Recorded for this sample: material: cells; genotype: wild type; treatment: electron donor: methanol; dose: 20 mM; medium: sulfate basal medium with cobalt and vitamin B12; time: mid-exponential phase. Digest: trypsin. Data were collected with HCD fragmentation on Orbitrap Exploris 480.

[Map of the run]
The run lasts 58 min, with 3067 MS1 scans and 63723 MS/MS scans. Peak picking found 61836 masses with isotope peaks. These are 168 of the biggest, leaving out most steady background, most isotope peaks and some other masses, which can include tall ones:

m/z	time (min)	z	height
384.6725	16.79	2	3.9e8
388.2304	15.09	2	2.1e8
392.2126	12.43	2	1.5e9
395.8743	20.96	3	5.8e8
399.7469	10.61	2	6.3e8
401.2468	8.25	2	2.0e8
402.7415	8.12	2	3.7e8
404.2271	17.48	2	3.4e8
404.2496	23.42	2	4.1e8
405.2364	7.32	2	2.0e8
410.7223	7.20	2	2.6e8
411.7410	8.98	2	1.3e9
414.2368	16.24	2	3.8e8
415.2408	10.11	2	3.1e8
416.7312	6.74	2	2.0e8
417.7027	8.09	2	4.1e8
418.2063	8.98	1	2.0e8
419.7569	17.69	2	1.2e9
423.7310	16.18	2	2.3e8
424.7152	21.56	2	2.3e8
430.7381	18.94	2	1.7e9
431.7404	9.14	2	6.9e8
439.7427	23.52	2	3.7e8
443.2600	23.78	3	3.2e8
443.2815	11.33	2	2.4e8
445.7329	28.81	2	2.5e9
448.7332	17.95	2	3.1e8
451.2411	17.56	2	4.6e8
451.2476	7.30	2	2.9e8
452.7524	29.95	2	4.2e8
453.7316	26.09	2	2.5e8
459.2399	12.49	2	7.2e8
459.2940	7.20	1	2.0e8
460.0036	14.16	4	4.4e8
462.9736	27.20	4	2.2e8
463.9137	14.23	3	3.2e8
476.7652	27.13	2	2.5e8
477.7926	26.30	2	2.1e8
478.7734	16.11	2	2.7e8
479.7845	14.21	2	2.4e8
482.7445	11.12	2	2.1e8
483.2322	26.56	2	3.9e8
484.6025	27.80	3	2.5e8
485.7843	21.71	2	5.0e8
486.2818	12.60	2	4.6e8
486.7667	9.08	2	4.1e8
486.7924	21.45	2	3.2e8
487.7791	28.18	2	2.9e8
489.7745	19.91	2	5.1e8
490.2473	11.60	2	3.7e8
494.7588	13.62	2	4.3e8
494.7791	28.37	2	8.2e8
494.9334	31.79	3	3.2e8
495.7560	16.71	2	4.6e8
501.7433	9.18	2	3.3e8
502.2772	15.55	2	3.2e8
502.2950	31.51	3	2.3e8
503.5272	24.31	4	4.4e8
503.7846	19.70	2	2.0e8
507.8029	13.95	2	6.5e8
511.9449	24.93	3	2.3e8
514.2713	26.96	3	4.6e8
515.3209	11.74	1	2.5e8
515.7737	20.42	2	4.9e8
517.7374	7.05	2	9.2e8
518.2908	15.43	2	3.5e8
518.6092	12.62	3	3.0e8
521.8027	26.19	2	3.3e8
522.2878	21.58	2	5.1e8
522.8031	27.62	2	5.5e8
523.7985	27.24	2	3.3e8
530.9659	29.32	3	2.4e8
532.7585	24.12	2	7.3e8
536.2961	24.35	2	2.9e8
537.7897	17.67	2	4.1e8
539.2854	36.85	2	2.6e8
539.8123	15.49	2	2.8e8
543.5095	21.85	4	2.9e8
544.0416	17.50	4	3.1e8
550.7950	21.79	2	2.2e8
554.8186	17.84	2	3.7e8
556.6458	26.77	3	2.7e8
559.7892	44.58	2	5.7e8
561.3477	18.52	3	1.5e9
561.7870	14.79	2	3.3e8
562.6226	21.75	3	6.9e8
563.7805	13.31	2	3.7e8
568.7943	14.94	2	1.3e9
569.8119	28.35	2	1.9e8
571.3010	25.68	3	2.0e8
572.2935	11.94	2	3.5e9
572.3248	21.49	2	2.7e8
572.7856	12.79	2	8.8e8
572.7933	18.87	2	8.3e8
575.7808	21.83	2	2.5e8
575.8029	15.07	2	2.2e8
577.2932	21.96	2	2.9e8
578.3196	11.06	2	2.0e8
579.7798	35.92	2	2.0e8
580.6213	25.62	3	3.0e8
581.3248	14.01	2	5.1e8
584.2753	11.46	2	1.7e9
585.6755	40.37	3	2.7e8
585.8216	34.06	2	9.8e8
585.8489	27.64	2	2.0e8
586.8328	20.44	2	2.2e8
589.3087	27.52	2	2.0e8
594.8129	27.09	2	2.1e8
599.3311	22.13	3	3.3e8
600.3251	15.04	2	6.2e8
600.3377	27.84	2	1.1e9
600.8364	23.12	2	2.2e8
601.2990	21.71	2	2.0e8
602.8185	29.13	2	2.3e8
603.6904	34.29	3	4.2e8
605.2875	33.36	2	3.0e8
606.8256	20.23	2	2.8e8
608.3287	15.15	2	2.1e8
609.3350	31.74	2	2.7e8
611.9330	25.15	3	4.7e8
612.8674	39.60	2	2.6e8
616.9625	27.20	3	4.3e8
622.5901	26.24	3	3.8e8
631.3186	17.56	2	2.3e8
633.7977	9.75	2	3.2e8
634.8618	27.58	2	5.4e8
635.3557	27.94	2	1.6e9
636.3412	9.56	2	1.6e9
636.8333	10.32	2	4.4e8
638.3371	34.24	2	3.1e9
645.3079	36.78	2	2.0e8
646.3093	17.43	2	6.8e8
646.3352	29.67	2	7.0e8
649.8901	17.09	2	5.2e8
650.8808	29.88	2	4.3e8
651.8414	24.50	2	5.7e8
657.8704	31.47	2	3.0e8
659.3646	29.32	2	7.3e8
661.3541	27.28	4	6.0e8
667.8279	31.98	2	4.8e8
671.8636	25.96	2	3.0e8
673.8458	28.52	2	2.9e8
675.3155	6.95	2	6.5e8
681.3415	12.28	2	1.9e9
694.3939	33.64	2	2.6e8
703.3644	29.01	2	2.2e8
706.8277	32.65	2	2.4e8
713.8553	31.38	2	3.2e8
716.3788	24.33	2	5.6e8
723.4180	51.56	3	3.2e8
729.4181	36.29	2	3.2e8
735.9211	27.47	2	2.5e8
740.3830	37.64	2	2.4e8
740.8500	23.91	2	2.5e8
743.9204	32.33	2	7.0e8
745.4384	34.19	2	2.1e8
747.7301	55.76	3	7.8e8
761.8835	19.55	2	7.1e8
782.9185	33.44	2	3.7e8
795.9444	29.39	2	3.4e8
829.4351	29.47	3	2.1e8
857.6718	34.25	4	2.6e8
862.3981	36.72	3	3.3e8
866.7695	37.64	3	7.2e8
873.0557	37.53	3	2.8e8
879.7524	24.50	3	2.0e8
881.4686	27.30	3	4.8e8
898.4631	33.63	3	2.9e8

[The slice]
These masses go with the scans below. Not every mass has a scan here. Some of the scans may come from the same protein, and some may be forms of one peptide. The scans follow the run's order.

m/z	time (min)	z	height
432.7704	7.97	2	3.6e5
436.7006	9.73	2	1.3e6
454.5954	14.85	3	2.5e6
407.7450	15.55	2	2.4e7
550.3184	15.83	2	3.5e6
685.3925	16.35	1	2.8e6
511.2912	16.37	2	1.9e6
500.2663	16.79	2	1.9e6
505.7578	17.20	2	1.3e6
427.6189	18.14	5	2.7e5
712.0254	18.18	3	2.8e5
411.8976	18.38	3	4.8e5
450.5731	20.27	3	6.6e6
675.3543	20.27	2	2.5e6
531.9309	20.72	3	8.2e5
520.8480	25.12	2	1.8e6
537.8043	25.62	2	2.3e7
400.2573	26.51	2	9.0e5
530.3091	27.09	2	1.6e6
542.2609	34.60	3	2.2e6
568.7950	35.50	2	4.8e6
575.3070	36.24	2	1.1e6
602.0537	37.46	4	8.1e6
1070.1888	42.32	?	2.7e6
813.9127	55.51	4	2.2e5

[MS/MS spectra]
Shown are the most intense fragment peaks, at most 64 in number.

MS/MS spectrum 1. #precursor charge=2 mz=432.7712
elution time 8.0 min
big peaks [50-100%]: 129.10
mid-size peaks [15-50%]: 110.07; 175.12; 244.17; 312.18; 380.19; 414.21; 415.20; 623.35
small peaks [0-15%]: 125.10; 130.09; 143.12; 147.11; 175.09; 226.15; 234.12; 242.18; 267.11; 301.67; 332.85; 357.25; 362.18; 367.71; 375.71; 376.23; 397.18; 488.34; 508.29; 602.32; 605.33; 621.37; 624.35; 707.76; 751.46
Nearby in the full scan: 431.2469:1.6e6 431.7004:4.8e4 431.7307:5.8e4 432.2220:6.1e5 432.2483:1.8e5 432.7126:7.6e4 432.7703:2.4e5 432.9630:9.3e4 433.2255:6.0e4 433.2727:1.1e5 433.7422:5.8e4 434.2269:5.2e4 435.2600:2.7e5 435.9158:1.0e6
Candidate sequences:
  IKHEIPK 0.98
Interpreted peaks: 110.07 immonium H, 129.10 y1-H2O, 130.09 y1-NH3, 147.11 y1, 226.15 y2-H2O, 242.18 b2, 244.17 y2, 312.18 y5++, 357.25 y3, 362.18 int HEI-H2O, 376.23 y6++, 380.19 int HEI, 508.29 b4, 621.37 b5, 623.35 y5

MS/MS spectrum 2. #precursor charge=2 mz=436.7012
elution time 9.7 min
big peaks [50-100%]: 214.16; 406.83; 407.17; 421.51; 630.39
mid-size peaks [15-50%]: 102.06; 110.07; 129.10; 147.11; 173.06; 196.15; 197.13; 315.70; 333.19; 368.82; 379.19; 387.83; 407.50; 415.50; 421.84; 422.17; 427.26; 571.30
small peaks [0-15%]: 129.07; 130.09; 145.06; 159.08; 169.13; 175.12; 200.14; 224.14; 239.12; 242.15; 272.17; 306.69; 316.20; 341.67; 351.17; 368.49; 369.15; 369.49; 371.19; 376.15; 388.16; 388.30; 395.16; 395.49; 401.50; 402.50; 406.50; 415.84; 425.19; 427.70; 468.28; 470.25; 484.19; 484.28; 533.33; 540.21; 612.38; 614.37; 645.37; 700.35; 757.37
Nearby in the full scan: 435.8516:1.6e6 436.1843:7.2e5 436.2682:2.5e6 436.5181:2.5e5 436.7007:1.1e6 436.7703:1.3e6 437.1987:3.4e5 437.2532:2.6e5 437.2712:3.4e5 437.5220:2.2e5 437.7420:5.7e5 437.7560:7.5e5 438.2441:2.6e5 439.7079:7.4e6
Candidate sequences:
  DGETHWK 0.99
Interpreted peaks: 102.06 immonium E, 110.07 immonium H, 129.10 y1-H2O, 130.09 y1-NH3, 145.06 a2, 147.11 y1, 173.06 b2, 333.19 y2, 341.67 y5-H2O++, 379.19 y6++, 427.70 p-H2O++, 470.25 y3, 540.21 b5, 571.30 y4, 700.35 y5, 757.37 y6

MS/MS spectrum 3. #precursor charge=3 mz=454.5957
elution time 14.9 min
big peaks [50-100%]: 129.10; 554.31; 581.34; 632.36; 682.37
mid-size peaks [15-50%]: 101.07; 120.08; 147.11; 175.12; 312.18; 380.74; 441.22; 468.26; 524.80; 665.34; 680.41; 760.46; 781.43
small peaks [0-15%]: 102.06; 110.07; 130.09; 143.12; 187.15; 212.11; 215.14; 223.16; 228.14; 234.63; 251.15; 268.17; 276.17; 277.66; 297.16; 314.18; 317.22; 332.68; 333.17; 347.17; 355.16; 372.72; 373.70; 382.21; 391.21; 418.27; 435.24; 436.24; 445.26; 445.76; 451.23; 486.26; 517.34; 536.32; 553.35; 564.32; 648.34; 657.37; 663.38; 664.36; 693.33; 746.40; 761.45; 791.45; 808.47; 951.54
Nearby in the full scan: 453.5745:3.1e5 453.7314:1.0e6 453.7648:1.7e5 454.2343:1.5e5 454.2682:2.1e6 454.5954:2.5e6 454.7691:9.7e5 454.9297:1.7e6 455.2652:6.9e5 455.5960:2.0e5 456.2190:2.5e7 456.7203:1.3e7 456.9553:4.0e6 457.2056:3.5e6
Candidate sequences:
  KANPGLVQLEHR 0.99
Interpreted peaks: 101.07 immonium Q, 102.06 immonium E, 110.07 immonium H, 175.12 y1, 212.11 y3-H2O++, 228.14 int VQ, 234.63 b5++, 268.17 int PGL, 277.66 y4++, 297.16 b3-NH3, 312.18 y2, 314.18 b3, 332.68 y5-H2O++, 333.17 y5-NH3++, 382.21 int NPGL, 441.22 y3, 451.23 b5-NH3, 468.26 b5, 524.80 y9++, 553.35 a6, 554.31 y4, 564.32 b6-NH3, 581.34 b6, 663.38 b7-NH3, 664.36 y5-H2O, 665.34 y5-NH3, 680.41 b7, 682.37 y5, 781.43 y6, 791.45 b8-NH3, 808.47 b8, 951.54 y8
Looks chimeric with: FKDVTGLK (2+), giving 147.11 y1, 276.17 b2, 317.22 y3, 418.27 y4, 517.34 y5, 632.36 y6, 648.34 b6, 760.46 y7

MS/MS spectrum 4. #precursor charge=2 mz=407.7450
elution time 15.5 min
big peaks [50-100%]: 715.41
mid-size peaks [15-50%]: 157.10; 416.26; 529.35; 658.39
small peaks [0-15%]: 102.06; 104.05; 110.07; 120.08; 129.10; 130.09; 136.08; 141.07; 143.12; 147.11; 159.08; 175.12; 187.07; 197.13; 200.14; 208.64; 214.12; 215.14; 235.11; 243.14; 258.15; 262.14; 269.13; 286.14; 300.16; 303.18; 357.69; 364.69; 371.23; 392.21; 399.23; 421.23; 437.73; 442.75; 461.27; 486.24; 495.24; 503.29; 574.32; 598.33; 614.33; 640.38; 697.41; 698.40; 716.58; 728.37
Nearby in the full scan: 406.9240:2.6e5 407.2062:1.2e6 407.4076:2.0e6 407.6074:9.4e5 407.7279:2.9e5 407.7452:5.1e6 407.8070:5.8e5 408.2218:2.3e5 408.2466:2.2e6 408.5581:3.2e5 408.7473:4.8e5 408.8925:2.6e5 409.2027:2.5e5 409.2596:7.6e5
Candidate sequences:
  VGELIQR 0.99
Interpreted peaks: 102.06 immonium E, 129.10 a2, 157.10 b2, 159.08 int GE-CO, 175.12 y1, 187.07 int GE, 215.14 int EL-CO, 243.14 int EL, 258.15 a3, 286.14 b3, 300.16 int GEL, 303.18 y2, 371.23 a4, 399.23 b4, 416.26 y3, 529.35 y4, 640.38 y5-H2O, 658.39 y5, 697.41 y6-H2O, 715.41 y6

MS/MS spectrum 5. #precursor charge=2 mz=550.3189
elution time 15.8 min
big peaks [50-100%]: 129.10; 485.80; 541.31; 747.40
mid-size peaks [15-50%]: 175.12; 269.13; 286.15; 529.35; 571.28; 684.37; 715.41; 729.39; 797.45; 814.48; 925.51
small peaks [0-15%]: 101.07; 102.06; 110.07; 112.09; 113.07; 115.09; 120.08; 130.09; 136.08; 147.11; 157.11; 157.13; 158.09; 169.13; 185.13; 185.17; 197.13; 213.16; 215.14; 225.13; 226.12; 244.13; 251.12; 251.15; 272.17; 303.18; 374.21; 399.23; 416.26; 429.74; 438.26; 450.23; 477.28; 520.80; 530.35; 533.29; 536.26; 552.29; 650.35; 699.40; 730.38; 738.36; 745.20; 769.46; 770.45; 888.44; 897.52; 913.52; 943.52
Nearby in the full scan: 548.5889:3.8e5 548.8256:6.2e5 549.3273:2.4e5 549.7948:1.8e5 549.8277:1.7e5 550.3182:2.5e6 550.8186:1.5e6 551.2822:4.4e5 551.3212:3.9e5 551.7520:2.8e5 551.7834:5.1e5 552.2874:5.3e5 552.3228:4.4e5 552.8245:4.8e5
Compared with scan 4, the neutral mass is about 285.15 Da heavier. Recurring here: scan 4's y1, y2, y3, y4 and y6. Moved by the same mass: that scan's b3 to 571.28 (b5 here), b4 to 684.37 (b6 here).
Candidate sequences:
  ERVGELIQR 0.99
Interpreted peaks: 101.07 immonium Q, 102.06 a1, 112.09 immonium R-NH3, 157.11 y1-H2O, 158.09 y1-NH3, 175.12 y1, 269.13 b2-NH3, 286.15 b2, 303.18 y2, 399.23 b7++, 416.26 y3, 477.28 y8-NH3++, 485.80 y8++, 529.35 y4, 541.31 p-H2O++, 571.28 b5, 684.37 b6, 715.41 y6, 769.46 a7, 797.45 b7, 814.48 y7, 897.52 a8, 925.51 b8

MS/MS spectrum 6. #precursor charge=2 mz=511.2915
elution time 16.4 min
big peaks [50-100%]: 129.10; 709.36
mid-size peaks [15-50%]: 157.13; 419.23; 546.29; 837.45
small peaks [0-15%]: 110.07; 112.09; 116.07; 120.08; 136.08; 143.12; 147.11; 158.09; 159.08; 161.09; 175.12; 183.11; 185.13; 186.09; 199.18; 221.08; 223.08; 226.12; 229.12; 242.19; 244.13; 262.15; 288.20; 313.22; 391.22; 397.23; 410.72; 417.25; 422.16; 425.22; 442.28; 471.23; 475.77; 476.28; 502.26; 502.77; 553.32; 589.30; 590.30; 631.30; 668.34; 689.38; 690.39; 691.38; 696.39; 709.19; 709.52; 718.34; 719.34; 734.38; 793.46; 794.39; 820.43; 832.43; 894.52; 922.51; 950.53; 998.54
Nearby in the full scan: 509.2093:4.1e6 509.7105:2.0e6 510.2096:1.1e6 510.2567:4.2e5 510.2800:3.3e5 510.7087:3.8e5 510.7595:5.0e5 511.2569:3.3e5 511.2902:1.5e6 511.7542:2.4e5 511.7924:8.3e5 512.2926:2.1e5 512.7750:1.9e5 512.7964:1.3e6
Candidate sequences:
  ALKYEELR 0.99
Interpreted peaks: 112.09 immonium R-NH3, 136.08 immonium Y, 157.13 a2, 158.09 y1-NH3, 175.12 y1, 185.13 b2, 242.19 int LK, 288.20 y2, 313.22 b3, 410.72 y6-NH3++, 417.25 y3, 419.23 y6++, 422.16 int YEE, 475.77 y7++, 476.28 b4, 502.77 p-NH3++, 546.29 y4, 709.36 y5, 734.38 b6, 820.43 y6-NH3, 837.45 y6, 950.53 y7

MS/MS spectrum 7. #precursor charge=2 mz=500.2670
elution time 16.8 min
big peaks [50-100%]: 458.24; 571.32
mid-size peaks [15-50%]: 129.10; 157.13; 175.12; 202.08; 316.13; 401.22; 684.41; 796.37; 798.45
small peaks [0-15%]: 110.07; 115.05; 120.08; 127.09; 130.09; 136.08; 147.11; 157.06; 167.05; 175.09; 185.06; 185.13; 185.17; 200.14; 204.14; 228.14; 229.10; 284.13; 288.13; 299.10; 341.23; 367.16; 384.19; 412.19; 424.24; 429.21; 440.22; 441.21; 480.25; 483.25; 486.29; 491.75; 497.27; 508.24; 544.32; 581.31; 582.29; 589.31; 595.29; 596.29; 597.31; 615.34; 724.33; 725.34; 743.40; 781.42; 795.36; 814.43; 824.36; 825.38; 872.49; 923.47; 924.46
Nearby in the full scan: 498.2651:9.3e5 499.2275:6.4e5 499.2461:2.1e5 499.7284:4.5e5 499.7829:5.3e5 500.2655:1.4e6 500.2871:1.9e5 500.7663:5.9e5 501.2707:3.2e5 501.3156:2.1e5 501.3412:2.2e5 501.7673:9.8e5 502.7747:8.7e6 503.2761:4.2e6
Candidate sequences:
  SNNLLGPER 0.99
Interpreted peaks: 175.12 y1, 185.06 b2-NH3, 200.14 int NL-CO, 202.08 b2, 228.14 int NL, 229.10 int NN, 284.13 int GPE, 288.13 a3, 299.10 b3-NH3, 316.13 b3, 384.19 y3-NH3, 401.22 y3, 412.19 b4-NH3, 429.21 b4, 440.22 y4-H2O, 441.21 y4-NH3, 458.24 y4, 491.75 p-NH3++, 571.32 y5, 581.31 b6-H2O, 582.29 b6-NH3, 684.41 y6, 781.42 y7-NH3, 798.45 y7

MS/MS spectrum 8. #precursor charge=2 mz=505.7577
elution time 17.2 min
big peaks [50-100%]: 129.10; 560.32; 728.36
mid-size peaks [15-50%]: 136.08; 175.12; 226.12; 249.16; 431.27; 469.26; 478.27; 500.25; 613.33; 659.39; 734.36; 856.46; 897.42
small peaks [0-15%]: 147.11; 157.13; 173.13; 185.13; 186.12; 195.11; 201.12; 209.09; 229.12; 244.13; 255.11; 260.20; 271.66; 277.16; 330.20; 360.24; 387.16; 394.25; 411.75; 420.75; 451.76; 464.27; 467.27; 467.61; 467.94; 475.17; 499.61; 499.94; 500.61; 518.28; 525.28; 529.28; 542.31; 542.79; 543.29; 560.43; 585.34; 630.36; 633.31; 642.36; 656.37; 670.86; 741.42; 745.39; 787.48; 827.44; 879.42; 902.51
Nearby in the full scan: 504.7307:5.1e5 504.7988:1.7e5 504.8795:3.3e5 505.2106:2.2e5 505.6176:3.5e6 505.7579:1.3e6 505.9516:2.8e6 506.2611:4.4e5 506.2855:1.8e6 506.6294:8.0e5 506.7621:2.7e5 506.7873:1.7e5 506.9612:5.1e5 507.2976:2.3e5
Candidate sequences:
  IYTDEELK 0.90
Interpreted peaks: 129.10 y1-H2O, 136.08 immonium Y, 147.11 y1, 249.16 a2, 260.20 y2, 277.16 b2, 518.28 y4, 633.31 y5, 734.36 y6, 879.42 y7-H2O, 897.42 y7

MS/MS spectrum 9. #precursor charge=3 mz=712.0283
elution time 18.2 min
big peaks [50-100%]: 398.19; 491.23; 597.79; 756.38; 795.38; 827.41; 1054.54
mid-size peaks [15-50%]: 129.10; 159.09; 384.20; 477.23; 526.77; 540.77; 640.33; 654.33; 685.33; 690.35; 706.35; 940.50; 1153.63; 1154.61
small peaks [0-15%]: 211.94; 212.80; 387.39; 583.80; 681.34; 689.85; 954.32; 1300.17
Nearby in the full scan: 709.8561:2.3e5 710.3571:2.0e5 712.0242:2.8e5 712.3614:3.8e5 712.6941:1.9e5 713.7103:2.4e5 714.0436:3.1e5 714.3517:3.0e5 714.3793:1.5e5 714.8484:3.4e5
Candidate sequences:
  LRDESGHWVNIAANTHTGR 0.90
Interpreted peaks: 159.09 immonium W, 398.19 b7++, 491.23 b8++, 540.77 b9++, 597.79 b10++, 654.33 b11++, 681.34 b12-NH3++, 685.33 y6, 689.85 b12++, 690.35 b12++ 13C, 706.35 p-NH3+++, 756.38 y7, 795.38 b7, 827.41 y8, 940.50 y9, 1054.54 y10, 1153.63 y11

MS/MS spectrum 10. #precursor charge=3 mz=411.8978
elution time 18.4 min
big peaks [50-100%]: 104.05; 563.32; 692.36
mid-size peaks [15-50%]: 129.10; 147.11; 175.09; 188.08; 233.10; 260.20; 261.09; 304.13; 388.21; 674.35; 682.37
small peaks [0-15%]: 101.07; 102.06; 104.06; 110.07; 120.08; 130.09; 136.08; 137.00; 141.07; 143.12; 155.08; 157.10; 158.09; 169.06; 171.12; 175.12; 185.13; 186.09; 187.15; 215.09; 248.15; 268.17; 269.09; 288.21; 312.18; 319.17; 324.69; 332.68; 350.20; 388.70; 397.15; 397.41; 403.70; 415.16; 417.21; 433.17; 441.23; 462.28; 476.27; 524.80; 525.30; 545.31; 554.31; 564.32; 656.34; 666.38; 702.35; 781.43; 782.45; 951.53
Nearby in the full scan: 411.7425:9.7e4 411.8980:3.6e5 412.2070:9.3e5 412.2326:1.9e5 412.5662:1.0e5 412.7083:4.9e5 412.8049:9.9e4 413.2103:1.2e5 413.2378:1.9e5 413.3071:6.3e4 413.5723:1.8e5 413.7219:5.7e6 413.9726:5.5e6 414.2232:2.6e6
Relative to scan 3, this peptide measures about 128.09 Da lighter. The peaks in common include scan 3's y1, y2, y3, y4, y5, y6, y8 and y9++. Moved by the same mass: that scan's b3 to 186.09 (b2 here).
Candidate sequences:
  ANPGLVQLEHR 0.90
Interpreted peaks: 101.07 immonium Q, 102.06 immonium E, 110.07 immonium H, 158.09 a2, 169.06 b2-NH3, 175.12 y1, 186.09 b2, 312.18 y2, 332.68 y5-H2O++, 350.20 y9+++, 441.23 y3, 476.27 y8++, 524.80 y9++, 525.30 y9++ 13C, 554.31 y4, 682.37 y5, 781.43 y6, 951.53 y8

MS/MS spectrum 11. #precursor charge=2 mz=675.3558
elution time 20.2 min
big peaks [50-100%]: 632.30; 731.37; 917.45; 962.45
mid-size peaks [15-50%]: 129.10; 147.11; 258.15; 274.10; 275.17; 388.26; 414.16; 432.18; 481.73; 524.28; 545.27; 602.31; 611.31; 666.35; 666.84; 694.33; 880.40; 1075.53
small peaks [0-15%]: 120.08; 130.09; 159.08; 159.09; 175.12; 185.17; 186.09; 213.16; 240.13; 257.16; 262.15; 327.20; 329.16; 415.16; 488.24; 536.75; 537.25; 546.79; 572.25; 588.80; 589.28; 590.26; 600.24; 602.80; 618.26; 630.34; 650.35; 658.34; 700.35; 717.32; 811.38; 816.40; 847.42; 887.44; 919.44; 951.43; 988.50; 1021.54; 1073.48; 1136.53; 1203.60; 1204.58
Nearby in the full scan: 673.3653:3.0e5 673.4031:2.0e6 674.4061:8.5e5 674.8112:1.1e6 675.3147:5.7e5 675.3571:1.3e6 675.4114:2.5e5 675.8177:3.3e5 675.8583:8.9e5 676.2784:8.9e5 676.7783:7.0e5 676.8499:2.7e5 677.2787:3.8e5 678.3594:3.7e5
Candidate sequences:
  GRDWGKFDIQK 0.99
Interpreted peaks: 120.08 immonium F, 129.10 y1-H2O, 130.09 y1-NH3, 147.11 y1, 159.09 immonium W, 257.16 y2-H2O, 258.15 y2-NH3, 275.17 y2, 329.16 b3, 388.26 y3, 481.73 b8++, 572.25 b5, 602.31 b10++, 650.35 y5, 666.35 p-H2O++, 666.84 p-NH3++, 700.35 b6, 847.42 b7, 962.45 b8, 1021.54 y8, 1075.53 b9, 1203.60 b10
Looks chimeric with: TGDSAWVSGPESR (2+), giving 159.08 b2, 175.12 y1, 262.15 y2, 274.10 b3, 545.27 y5, 632.30 y6, 717.32 b7, 731.37 y7, 917.45 y8

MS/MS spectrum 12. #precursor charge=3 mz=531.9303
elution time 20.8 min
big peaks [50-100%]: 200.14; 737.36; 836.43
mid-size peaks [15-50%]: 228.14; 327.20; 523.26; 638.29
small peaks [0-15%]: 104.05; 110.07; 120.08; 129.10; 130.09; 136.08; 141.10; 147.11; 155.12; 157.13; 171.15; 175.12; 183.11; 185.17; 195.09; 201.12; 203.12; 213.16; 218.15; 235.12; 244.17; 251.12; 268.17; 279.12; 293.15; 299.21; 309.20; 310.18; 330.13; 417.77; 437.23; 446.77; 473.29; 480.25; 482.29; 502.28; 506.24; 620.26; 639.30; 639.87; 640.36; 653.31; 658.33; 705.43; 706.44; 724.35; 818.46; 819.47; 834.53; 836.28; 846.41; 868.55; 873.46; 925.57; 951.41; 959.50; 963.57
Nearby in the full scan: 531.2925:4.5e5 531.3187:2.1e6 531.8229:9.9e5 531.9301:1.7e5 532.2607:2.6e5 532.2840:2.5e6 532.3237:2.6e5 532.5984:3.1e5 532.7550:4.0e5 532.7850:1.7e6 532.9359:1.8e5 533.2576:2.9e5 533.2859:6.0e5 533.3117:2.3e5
Candidate sequences:
  FMEEALPHHPVMR 0.90
Interpreted peaks: 104.05 immonium M, 110.07 immonium H, 120.08 immonium F, 175.12 y1, 203.12 y3++, 251.12 a2, 279.12 b2, 437.23 y7++, 502.28 y4, 658.33 y11++, 873.46 y7

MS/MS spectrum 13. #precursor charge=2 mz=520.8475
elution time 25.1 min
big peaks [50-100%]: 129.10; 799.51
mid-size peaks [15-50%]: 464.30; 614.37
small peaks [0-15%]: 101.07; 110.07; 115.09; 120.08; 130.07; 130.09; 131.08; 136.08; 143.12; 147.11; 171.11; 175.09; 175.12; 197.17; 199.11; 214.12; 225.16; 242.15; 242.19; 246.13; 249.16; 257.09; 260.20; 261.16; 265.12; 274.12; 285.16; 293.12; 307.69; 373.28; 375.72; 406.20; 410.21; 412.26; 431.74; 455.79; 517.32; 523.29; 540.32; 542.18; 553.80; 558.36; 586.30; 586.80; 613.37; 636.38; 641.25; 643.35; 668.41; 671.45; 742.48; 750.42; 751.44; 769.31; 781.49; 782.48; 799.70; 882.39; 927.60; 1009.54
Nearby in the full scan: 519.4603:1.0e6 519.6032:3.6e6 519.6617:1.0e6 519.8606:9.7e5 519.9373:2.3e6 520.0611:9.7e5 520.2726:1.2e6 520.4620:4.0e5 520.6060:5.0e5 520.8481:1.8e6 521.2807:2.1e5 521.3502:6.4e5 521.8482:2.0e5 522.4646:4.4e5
Candidate sequences:
  LKGAIANLLK 0.99
Interpreted peaks: 129.10 y1-H2O, 130.09 y1-NH3, 147.11 y1, 225.16 b2-NH3, 242.19 b2, 260.20 y2, 373.28 y3, 412.26 int IANL, 455.79 y9-NH3++, 464.30 y9++, 558.36 y5, 668.41 b7, 671.45 y6, 742.48 y7, 781.49 b8, 782.48 y8-NH3, 799.51 y8, 927.60 y9

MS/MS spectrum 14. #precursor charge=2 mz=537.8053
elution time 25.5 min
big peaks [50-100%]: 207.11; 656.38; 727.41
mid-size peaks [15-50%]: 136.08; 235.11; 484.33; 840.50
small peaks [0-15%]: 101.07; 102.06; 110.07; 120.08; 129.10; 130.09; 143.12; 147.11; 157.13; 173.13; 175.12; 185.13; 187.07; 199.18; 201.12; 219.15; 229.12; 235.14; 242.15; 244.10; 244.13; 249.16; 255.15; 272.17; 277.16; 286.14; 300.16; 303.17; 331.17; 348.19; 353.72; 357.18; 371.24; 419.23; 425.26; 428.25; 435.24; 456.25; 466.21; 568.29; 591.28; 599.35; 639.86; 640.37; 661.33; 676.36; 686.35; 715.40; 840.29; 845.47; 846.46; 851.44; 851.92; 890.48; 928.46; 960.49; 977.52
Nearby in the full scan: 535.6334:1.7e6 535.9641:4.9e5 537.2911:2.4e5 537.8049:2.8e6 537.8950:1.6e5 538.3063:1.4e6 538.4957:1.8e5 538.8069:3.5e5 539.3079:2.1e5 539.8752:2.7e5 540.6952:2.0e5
Candidate sequences:
  AYIAGDIVPR 0.99
Interpreted peaks: 136.08 immonium Y, 157.13 int IA-CO, 175.12 y1, 185.13 int IA, 201.12 int DI-CO, 207.11 a2, 229.12 int DI, 235.11 b2, 242.15 int IAG, 244.10 int AGD, 249.16 int YI-CO, 255.15 y2-NH3, 272.17 y2, 277.16 int YI, 286.14 int GDI, 348.19 b3, 357.18 int IAGD, 371.24 y3, 419.23 b4, 484.33 y4, 591.28 b6, 599.35 y5, 656.38 y6, 686.35 b7-H2O, 727.41 y7, 840.50 y8

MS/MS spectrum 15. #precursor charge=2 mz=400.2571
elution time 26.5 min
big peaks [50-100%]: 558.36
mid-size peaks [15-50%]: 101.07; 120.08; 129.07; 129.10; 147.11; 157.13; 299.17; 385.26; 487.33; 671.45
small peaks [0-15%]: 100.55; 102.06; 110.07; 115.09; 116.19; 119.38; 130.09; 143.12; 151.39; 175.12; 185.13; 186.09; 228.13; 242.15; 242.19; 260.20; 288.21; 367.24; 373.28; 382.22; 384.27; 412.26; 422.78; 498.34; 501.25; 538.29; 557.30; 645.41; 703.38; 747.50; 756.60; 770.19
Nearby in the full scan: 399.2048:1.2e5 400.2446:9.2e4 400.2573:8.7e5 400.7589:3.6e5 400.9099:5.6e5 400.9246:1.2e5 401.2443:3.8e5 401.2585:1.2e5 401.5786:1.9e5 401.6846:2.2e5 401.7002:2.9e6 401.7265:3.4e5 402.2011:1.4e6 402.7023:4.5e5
Relative to scan 13, the neutral mass is about 241.18 Da lighter. Recurring here: scan 13's y1, y2, y3, y5 and y6.
Candidate sequences:
  GAIANLLK 0.98
Interpreted peaks: 101.07 a2, 129.07 b2, 129.10 y1-H2O, 130.09 y1-NH3, 147.11 y1, 157.13 int AI-CO, 185.13 int AI, 186.09 int AN, 228.13 int NL, 242.15 b3, 242.19 y2-H2O, 260.20 y2, 299.17 int IAN, 373.28 y3, 412.26 int IANL, 487.33 y4, 558.36 y5, 671.45 y6

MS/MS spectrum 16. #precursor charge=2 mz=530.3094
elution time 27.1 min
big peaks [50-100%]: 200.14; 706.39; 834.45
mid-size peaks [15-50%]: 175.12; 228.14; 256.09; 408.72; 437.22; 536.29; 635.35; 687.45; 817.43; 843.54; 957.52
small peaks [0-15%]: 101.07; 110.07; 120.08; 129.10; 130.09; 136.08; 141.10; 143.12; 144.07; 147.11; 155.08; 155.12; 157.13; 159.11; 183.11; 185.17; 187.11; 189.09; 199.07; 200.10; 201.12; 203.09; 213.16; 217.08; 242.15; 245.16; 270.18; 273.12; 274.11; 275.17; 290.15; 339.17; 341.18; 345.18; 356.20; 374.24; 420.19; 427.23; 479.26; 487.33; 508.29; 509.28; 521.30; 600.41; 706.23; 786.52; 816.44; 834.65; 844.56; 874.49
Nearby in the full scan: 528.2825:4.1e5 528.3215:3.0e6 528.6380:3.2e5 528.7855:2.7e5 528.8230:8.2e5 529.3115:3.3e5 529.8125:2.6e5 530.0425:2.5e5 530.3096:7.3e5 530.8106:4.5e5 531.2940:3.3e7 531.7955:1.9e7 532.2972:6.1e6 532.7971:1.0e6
Candidate sequences:
  DTGVSILVGAK 0.65
  DTGVSLLVGAK 0.30
These differ only by I and L, which have the same mass.
Interpreted peaks, assuming the first: 129.10 y1-H2O, 130.09 y1-NH3, 147.11 y1, 189.09 a2, 199.07 b2-H2O, 200.14 y2-H2O, 201.12 y2-NH3, 217.08 b2, 256.09 b3-H2O, 274.11 b3, 275.17 y3, 374.24 y4, 487.33 y5, 521.30 p-H2O++, 600.41 y6, 687.45 y7, 786.52 y8, 843.54 y9

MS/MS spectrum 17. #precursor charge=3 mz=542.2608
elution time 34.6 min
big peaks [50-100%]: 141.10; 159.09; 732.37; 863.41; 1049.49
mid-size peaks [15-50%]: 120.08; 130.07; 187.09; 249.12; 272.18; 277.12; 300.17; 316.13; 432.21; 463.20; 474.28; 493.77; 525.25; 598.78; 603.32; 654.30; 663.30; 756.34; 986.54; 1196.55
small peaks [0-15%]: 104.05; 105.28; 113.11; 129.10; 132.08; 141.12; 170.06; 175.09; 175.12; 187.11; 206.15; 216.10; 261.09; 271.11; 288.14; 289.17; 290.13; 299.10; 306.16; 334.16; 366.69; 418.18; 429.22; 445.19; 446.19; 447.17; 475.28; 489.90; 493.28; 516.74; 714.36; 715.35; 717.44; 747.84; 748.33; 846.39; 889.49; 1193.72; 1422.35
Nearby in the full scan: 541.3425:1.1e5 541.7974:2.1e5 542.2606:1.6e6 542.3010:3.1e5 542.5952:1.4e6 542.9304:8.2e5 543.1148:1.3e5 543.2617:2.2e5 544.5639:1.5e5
Candidate sequences:
  IWEFWMEEGKNR 0.99
Interpreted peaks: 104.05 immonium M, 120.08 immonium F, 159.09 immonium W, 175.12 y1, 249.12 int EF-CO, 261.09 int ME, 272.18 a2, 277.12 int EF, 288.14 int WE-CO, 289.17 y2, 300.17 b2, 306.16 int FW-CO, 316.13 int WE, 334.16 int FW, 366.69 y6++, 429.22 b3, 432.21 y7++, 445.19 int WEF-H2O, 447.17 int WME, 463.20 int WEF, 474.28 y4, 516.74 y8-NH3++, 525.25 y8++, 598.78 y9++, 603.32 y5, 654.30 y10-H2O++, 663.30 y10++, 714.36 y6-H2O, 715.35 y6-NH3, 732.37 y6, 747.84 y11-NH3++, 748.33 y11-NH3++ 13C, 756.34 y11++, 863.41 y7, 1049.49 y8, 1196.55 y9

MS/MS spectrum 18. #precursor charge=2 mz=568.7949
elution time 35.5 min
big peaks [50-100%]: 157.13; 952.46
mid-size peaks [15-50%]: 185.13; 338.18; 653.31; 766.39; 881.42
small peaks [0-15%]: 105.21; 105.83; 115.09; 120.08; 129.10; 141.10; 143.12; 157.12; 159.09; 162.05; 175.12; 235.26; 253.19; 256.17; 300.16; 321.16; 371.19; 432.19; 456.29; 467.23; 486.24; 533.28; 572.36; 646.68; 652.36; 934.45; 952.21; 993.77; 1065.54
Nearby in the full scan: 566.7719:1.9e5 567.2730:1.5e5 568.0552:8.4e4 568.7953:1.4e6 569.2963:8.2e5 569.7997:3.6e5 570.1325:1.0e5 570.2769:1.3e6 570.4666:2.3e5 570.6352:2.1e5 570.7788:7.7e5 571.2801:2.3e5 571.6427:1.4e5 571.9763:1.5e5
Candidate sequences:
  ALADLWEYR 0.99
Interpreted peaks: 157.13 a2, 159.09 immonium W, 175.12 y1, 185.13 b2, 256.17 b3, 300.16 int LAD, 321.16 y2-NH3, 338.18 y2, 371.19 b4, 467.23 y3, 486.24 int ADLW, 653.31 y4, 766.39 y5, 881.42 y6, 934.45 y7-H2O, 952.46 y7, 1065.54 y8

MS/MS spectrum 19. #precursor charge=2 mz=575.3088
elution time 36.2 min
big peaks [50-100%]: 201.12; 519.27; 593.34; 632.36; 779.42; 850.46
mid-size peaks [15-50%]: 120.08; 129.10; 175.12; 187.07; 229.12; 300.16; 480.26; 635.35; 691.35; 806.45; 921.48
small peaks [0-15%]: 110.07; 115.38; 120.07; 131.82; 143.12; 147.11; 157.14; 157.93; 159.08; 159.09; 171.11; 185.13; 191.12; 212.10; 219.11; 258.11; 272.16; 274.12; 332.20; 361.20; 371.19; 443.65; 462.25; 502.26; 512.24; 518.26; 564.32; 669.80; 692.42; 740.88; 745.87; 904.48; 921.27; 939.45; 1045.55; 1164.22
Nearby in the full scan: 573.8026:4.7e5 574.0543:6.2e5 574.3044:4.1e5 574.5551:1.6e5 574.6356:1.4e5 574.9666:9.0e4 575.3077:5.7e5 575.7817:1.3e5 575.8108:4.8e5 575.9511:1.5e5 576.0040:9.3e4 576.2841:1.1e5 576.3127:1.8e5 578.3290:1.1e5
Candidate sequences:
  ADIAFIGTWR 0.99
Interpreted peaks: 120.08 immonium F, 143.12 int IG-CO, 157.14 int IA-CO, 159.08 a2, 159.09 immonium W, 171.11 int IG, 175.12 y1, 185.13 int IA, 187.07 b2, 191.12 int AF-CO, 201.12 int DI-CO, 219.11 int AF, 229.12 int DI, 272.16 a3, 300.16 b3, 332.20 int IAF, 361.20 y2, 371.19 b4, 462.25 y3, 518.26 b5, 519.27 y4, 632.36 y5, 779.42 y6, 850.46 y7

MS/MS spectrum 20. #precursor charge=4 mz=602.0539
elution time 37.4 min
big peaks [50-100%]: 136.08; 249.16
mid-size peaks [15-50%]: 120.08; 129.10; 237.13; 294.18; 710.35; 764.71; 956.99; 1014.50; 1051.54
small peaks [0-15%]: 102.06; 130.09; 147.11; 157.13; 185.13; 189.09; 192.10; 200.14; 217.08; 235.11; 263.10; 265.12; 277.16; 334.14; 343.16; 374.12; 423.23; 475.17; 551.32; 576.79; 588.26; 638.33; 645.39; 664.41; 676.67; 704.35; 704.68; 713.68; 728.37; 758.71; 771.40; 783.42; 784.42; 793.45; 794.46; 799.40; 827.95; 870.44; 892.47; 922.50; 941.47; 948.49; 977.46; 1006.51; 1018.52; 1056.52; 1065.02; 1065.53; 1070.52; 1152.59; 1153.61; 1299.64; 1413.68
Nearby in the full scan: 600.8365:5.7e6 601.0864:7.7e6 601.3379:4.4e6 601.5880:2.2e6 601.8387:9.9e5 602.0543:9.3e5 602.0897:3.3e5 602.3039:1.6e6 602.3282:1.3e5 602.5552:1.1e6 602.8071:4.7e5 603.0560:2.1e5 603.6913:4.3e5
Candidate sequences:
  IYTDEELKNFTEEELKEFK 0.99
Interpreted peaks: 102.06 immonium E, 120.08 immonium F, 129.10 y1-H2O, 130.09 y1-NH3, 136.08 immonium Y, 147.11 y1, 189.09 int TD-CO, 217.08 int TD, 237.13 int YT-CO, 249.16 a2, 265.12 int YT, 277.16 b2, 294.18 y2, 374.12 int DEE, 423.23 y3, 475.17 int TDEE, 551.32 y4, 576.79 y9++, 638.33 y15+++, 664.41 y5, 676.67 y16+++, 704.68 b17+++, 710.35 y17+++, 764.71 y18+++, 771.40 y12++, 793.45 y6, 827.95 y13++, 892.47 y14++, 922.50 y7, 948.49 y15-NH3++, 956.99 y15++, 1014.50 y16++, 1051.54 y8, 1056.52 b17++, 1065.02 y17++, 1152.59 y9, 1299.64 y10, 1413.68 y11
Looks chimeric with: DFAAAFEAAYK (2+), giving 263.10 b2, 334.14 b3, 728.37 y6, 799.40 y7, 870.44 y8

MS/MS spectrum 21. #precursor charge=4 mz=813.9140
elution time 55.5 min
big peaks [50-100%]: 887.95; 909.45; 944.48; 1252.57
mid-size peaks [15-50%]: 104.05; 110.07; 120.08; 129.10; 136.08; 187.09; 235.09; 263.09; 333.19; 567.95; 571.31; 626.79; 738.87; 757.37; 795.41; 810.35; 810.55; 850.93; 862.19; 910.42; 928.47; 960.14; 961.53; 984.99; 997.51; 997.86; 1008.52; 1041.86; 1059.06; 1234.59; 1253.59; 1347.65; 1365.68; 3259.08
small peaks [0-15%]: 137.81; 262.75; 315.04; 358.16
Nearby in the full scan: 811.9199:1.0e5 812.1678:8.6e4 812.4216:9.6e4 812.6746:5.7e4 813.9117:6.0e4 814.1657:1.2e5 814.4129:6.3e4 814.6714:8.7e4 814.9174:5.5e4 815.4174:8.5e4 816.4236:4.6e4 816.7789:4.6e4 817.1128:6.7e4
Against scan 2, the neutral mass is about 2380.24 Da heavier. The peaks in common include scan 2's y2, y4 and y6.
Candidate sequences:
  MMIDRYVVEDLLGQLELSFKDGETHWK 0.99
Interpreted peaks: 104.05 immonium M, 110.07 immonium H, 120.08 immonium F, 129.10 y1-H2O, 136.08 immonium Y, 235.09 a2, 263.09 b2, 333.19 y2, 358.16 b3-H2O, 571.31 y4, 626.79 b10++, 738.87 y12++, 757.37 y6, 795.41 y13++, 810.35 b6, 850.93 y14-NH3++, 887.95 y15++, 909.45 b7, 928.47 b24+++, 944.48 y16++, 997.51 y25+++, 1008.52 b8, 1234.59 y10, 1252.57 b10, 1347.65 y11, 1365.68 b11

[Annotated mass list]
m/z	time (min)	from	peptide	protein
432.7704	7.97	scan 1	IKHEIPK	a variant or close relative of Dissimilatory sulfite reductase alpha subunit (A0A1M6D9M2)
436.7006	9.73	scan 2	DGETHWK	Dissimilatory sulfite reductase alpha subunit (A0A1M6D9M2)
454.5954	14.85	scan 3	KANPGLVQLEHR	Histidine kinase (A0A4P6HXP9)
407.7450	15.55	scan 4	VGELIQR	Dissimilatory sulfite reductase alpha subunit (A0A1M6D9M2)
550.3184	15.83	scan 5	ERVGELIQR	Dissimilatory sulfite reductase alpha subunit (A0A1M6D9M2)
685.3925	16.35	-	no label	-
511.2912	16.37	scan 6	ALKYEELR	a variant or close relative of Dissimilatory sulfite reductase alpha subunit (A0A1M6D9M2)
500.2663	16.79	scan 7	SNNLLGPER	Histidine kinase (A0A4P6HXP9)
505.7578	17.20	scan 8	IYTDEELK	Dissimilatory sulfite reductase alpha subunit (A0A1M6D9M2)
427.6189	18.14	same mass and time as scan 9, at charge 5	LRDESGHWVNIAANTHTGR	Histidine kinase (A0A4P6HXP9)
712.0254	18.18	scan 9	LRDESGHWVNIAANTHTGR	Histidine kinase (A0A4P6HXP9)
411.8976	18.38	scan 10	ANPGLVQLEHR	Histidine kinase (A0A4P6HXP9)
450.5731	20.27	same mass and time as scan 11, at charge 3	GRDWGKFDIQK	a variant or close relative of Dissimilatory sulfite reductase alpha subunit (A0A1M6D9M2)
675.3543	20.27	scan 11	GRDWGKFDIQK	a variant or close relative of Dissimilatory sulfite reductase alpha subunit (A0A1M6D9M2)
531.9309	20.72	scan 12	FMEEALPHHPVMR	Histidine kinase (A0A4P6HXP9)
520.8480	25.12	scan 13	LKGAIANLLK	Histidine kinase (A0A4P6HXP9)
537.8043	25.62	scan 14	AYIAGDIVPR	Dissimilatory sulfite reductase alpha subunit (A0A1M6D9M2)
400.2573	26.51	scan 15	GAIANLLK	Histidine kinase (A0A4P6HXP9)
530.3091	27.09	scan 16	DTGVSILVGAK (I or L uncertain)	Dissimilatory sulfite reductase alpha subunit (A0A1M6D9M2)
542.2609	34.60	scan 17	IWEFWMEEGKNR	Dissimilatory sulfite reductase alpha subunit (A0A1M6D9M2)
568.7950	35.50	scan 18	ALADLWEYR	Dissimilatory sulfite reductase alpha subunit (A0A1M6D9M2)
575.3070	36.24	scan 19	ADIAFIGTWR	Dissimilatory sulfite reductase alpha subunit (A0A1M6D9M2)
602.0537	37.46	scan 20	IYTDEELKNFTEEELKEFK	Dissimilatory sulfite reductase alpha subunit (A0A1M6D9M2)
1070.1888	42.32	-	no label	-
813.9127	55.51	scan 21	MMIDRYVVEDLLGQLELSFKDGETHWK	Dissimilatory sulfite reductase alpha subunit (A0A1M6D9M2)

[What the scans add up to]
- Scans 1, 2, 4, 5, 6, 8, 11, 14, 16, 17, 18, 19, 20 and 21: 14 peptides of Dissimilatory sulfite reductase alpha subunit (SAMN02745219_00872, A0A1M6D9M2, Desulfofundulus thermosubterraneus) or of its close relatives.
- Scans 3, 7, 9, 10, 12, 13 and 15: 7 peptides of Histidine kinase (C3Y92_01785, A0A4P6HXP9, Solidesulfovibrio carbinolicus). These scans cover residues 97-108, 163-181, 189-201, 213-221 and 387-396 of its 427 residues.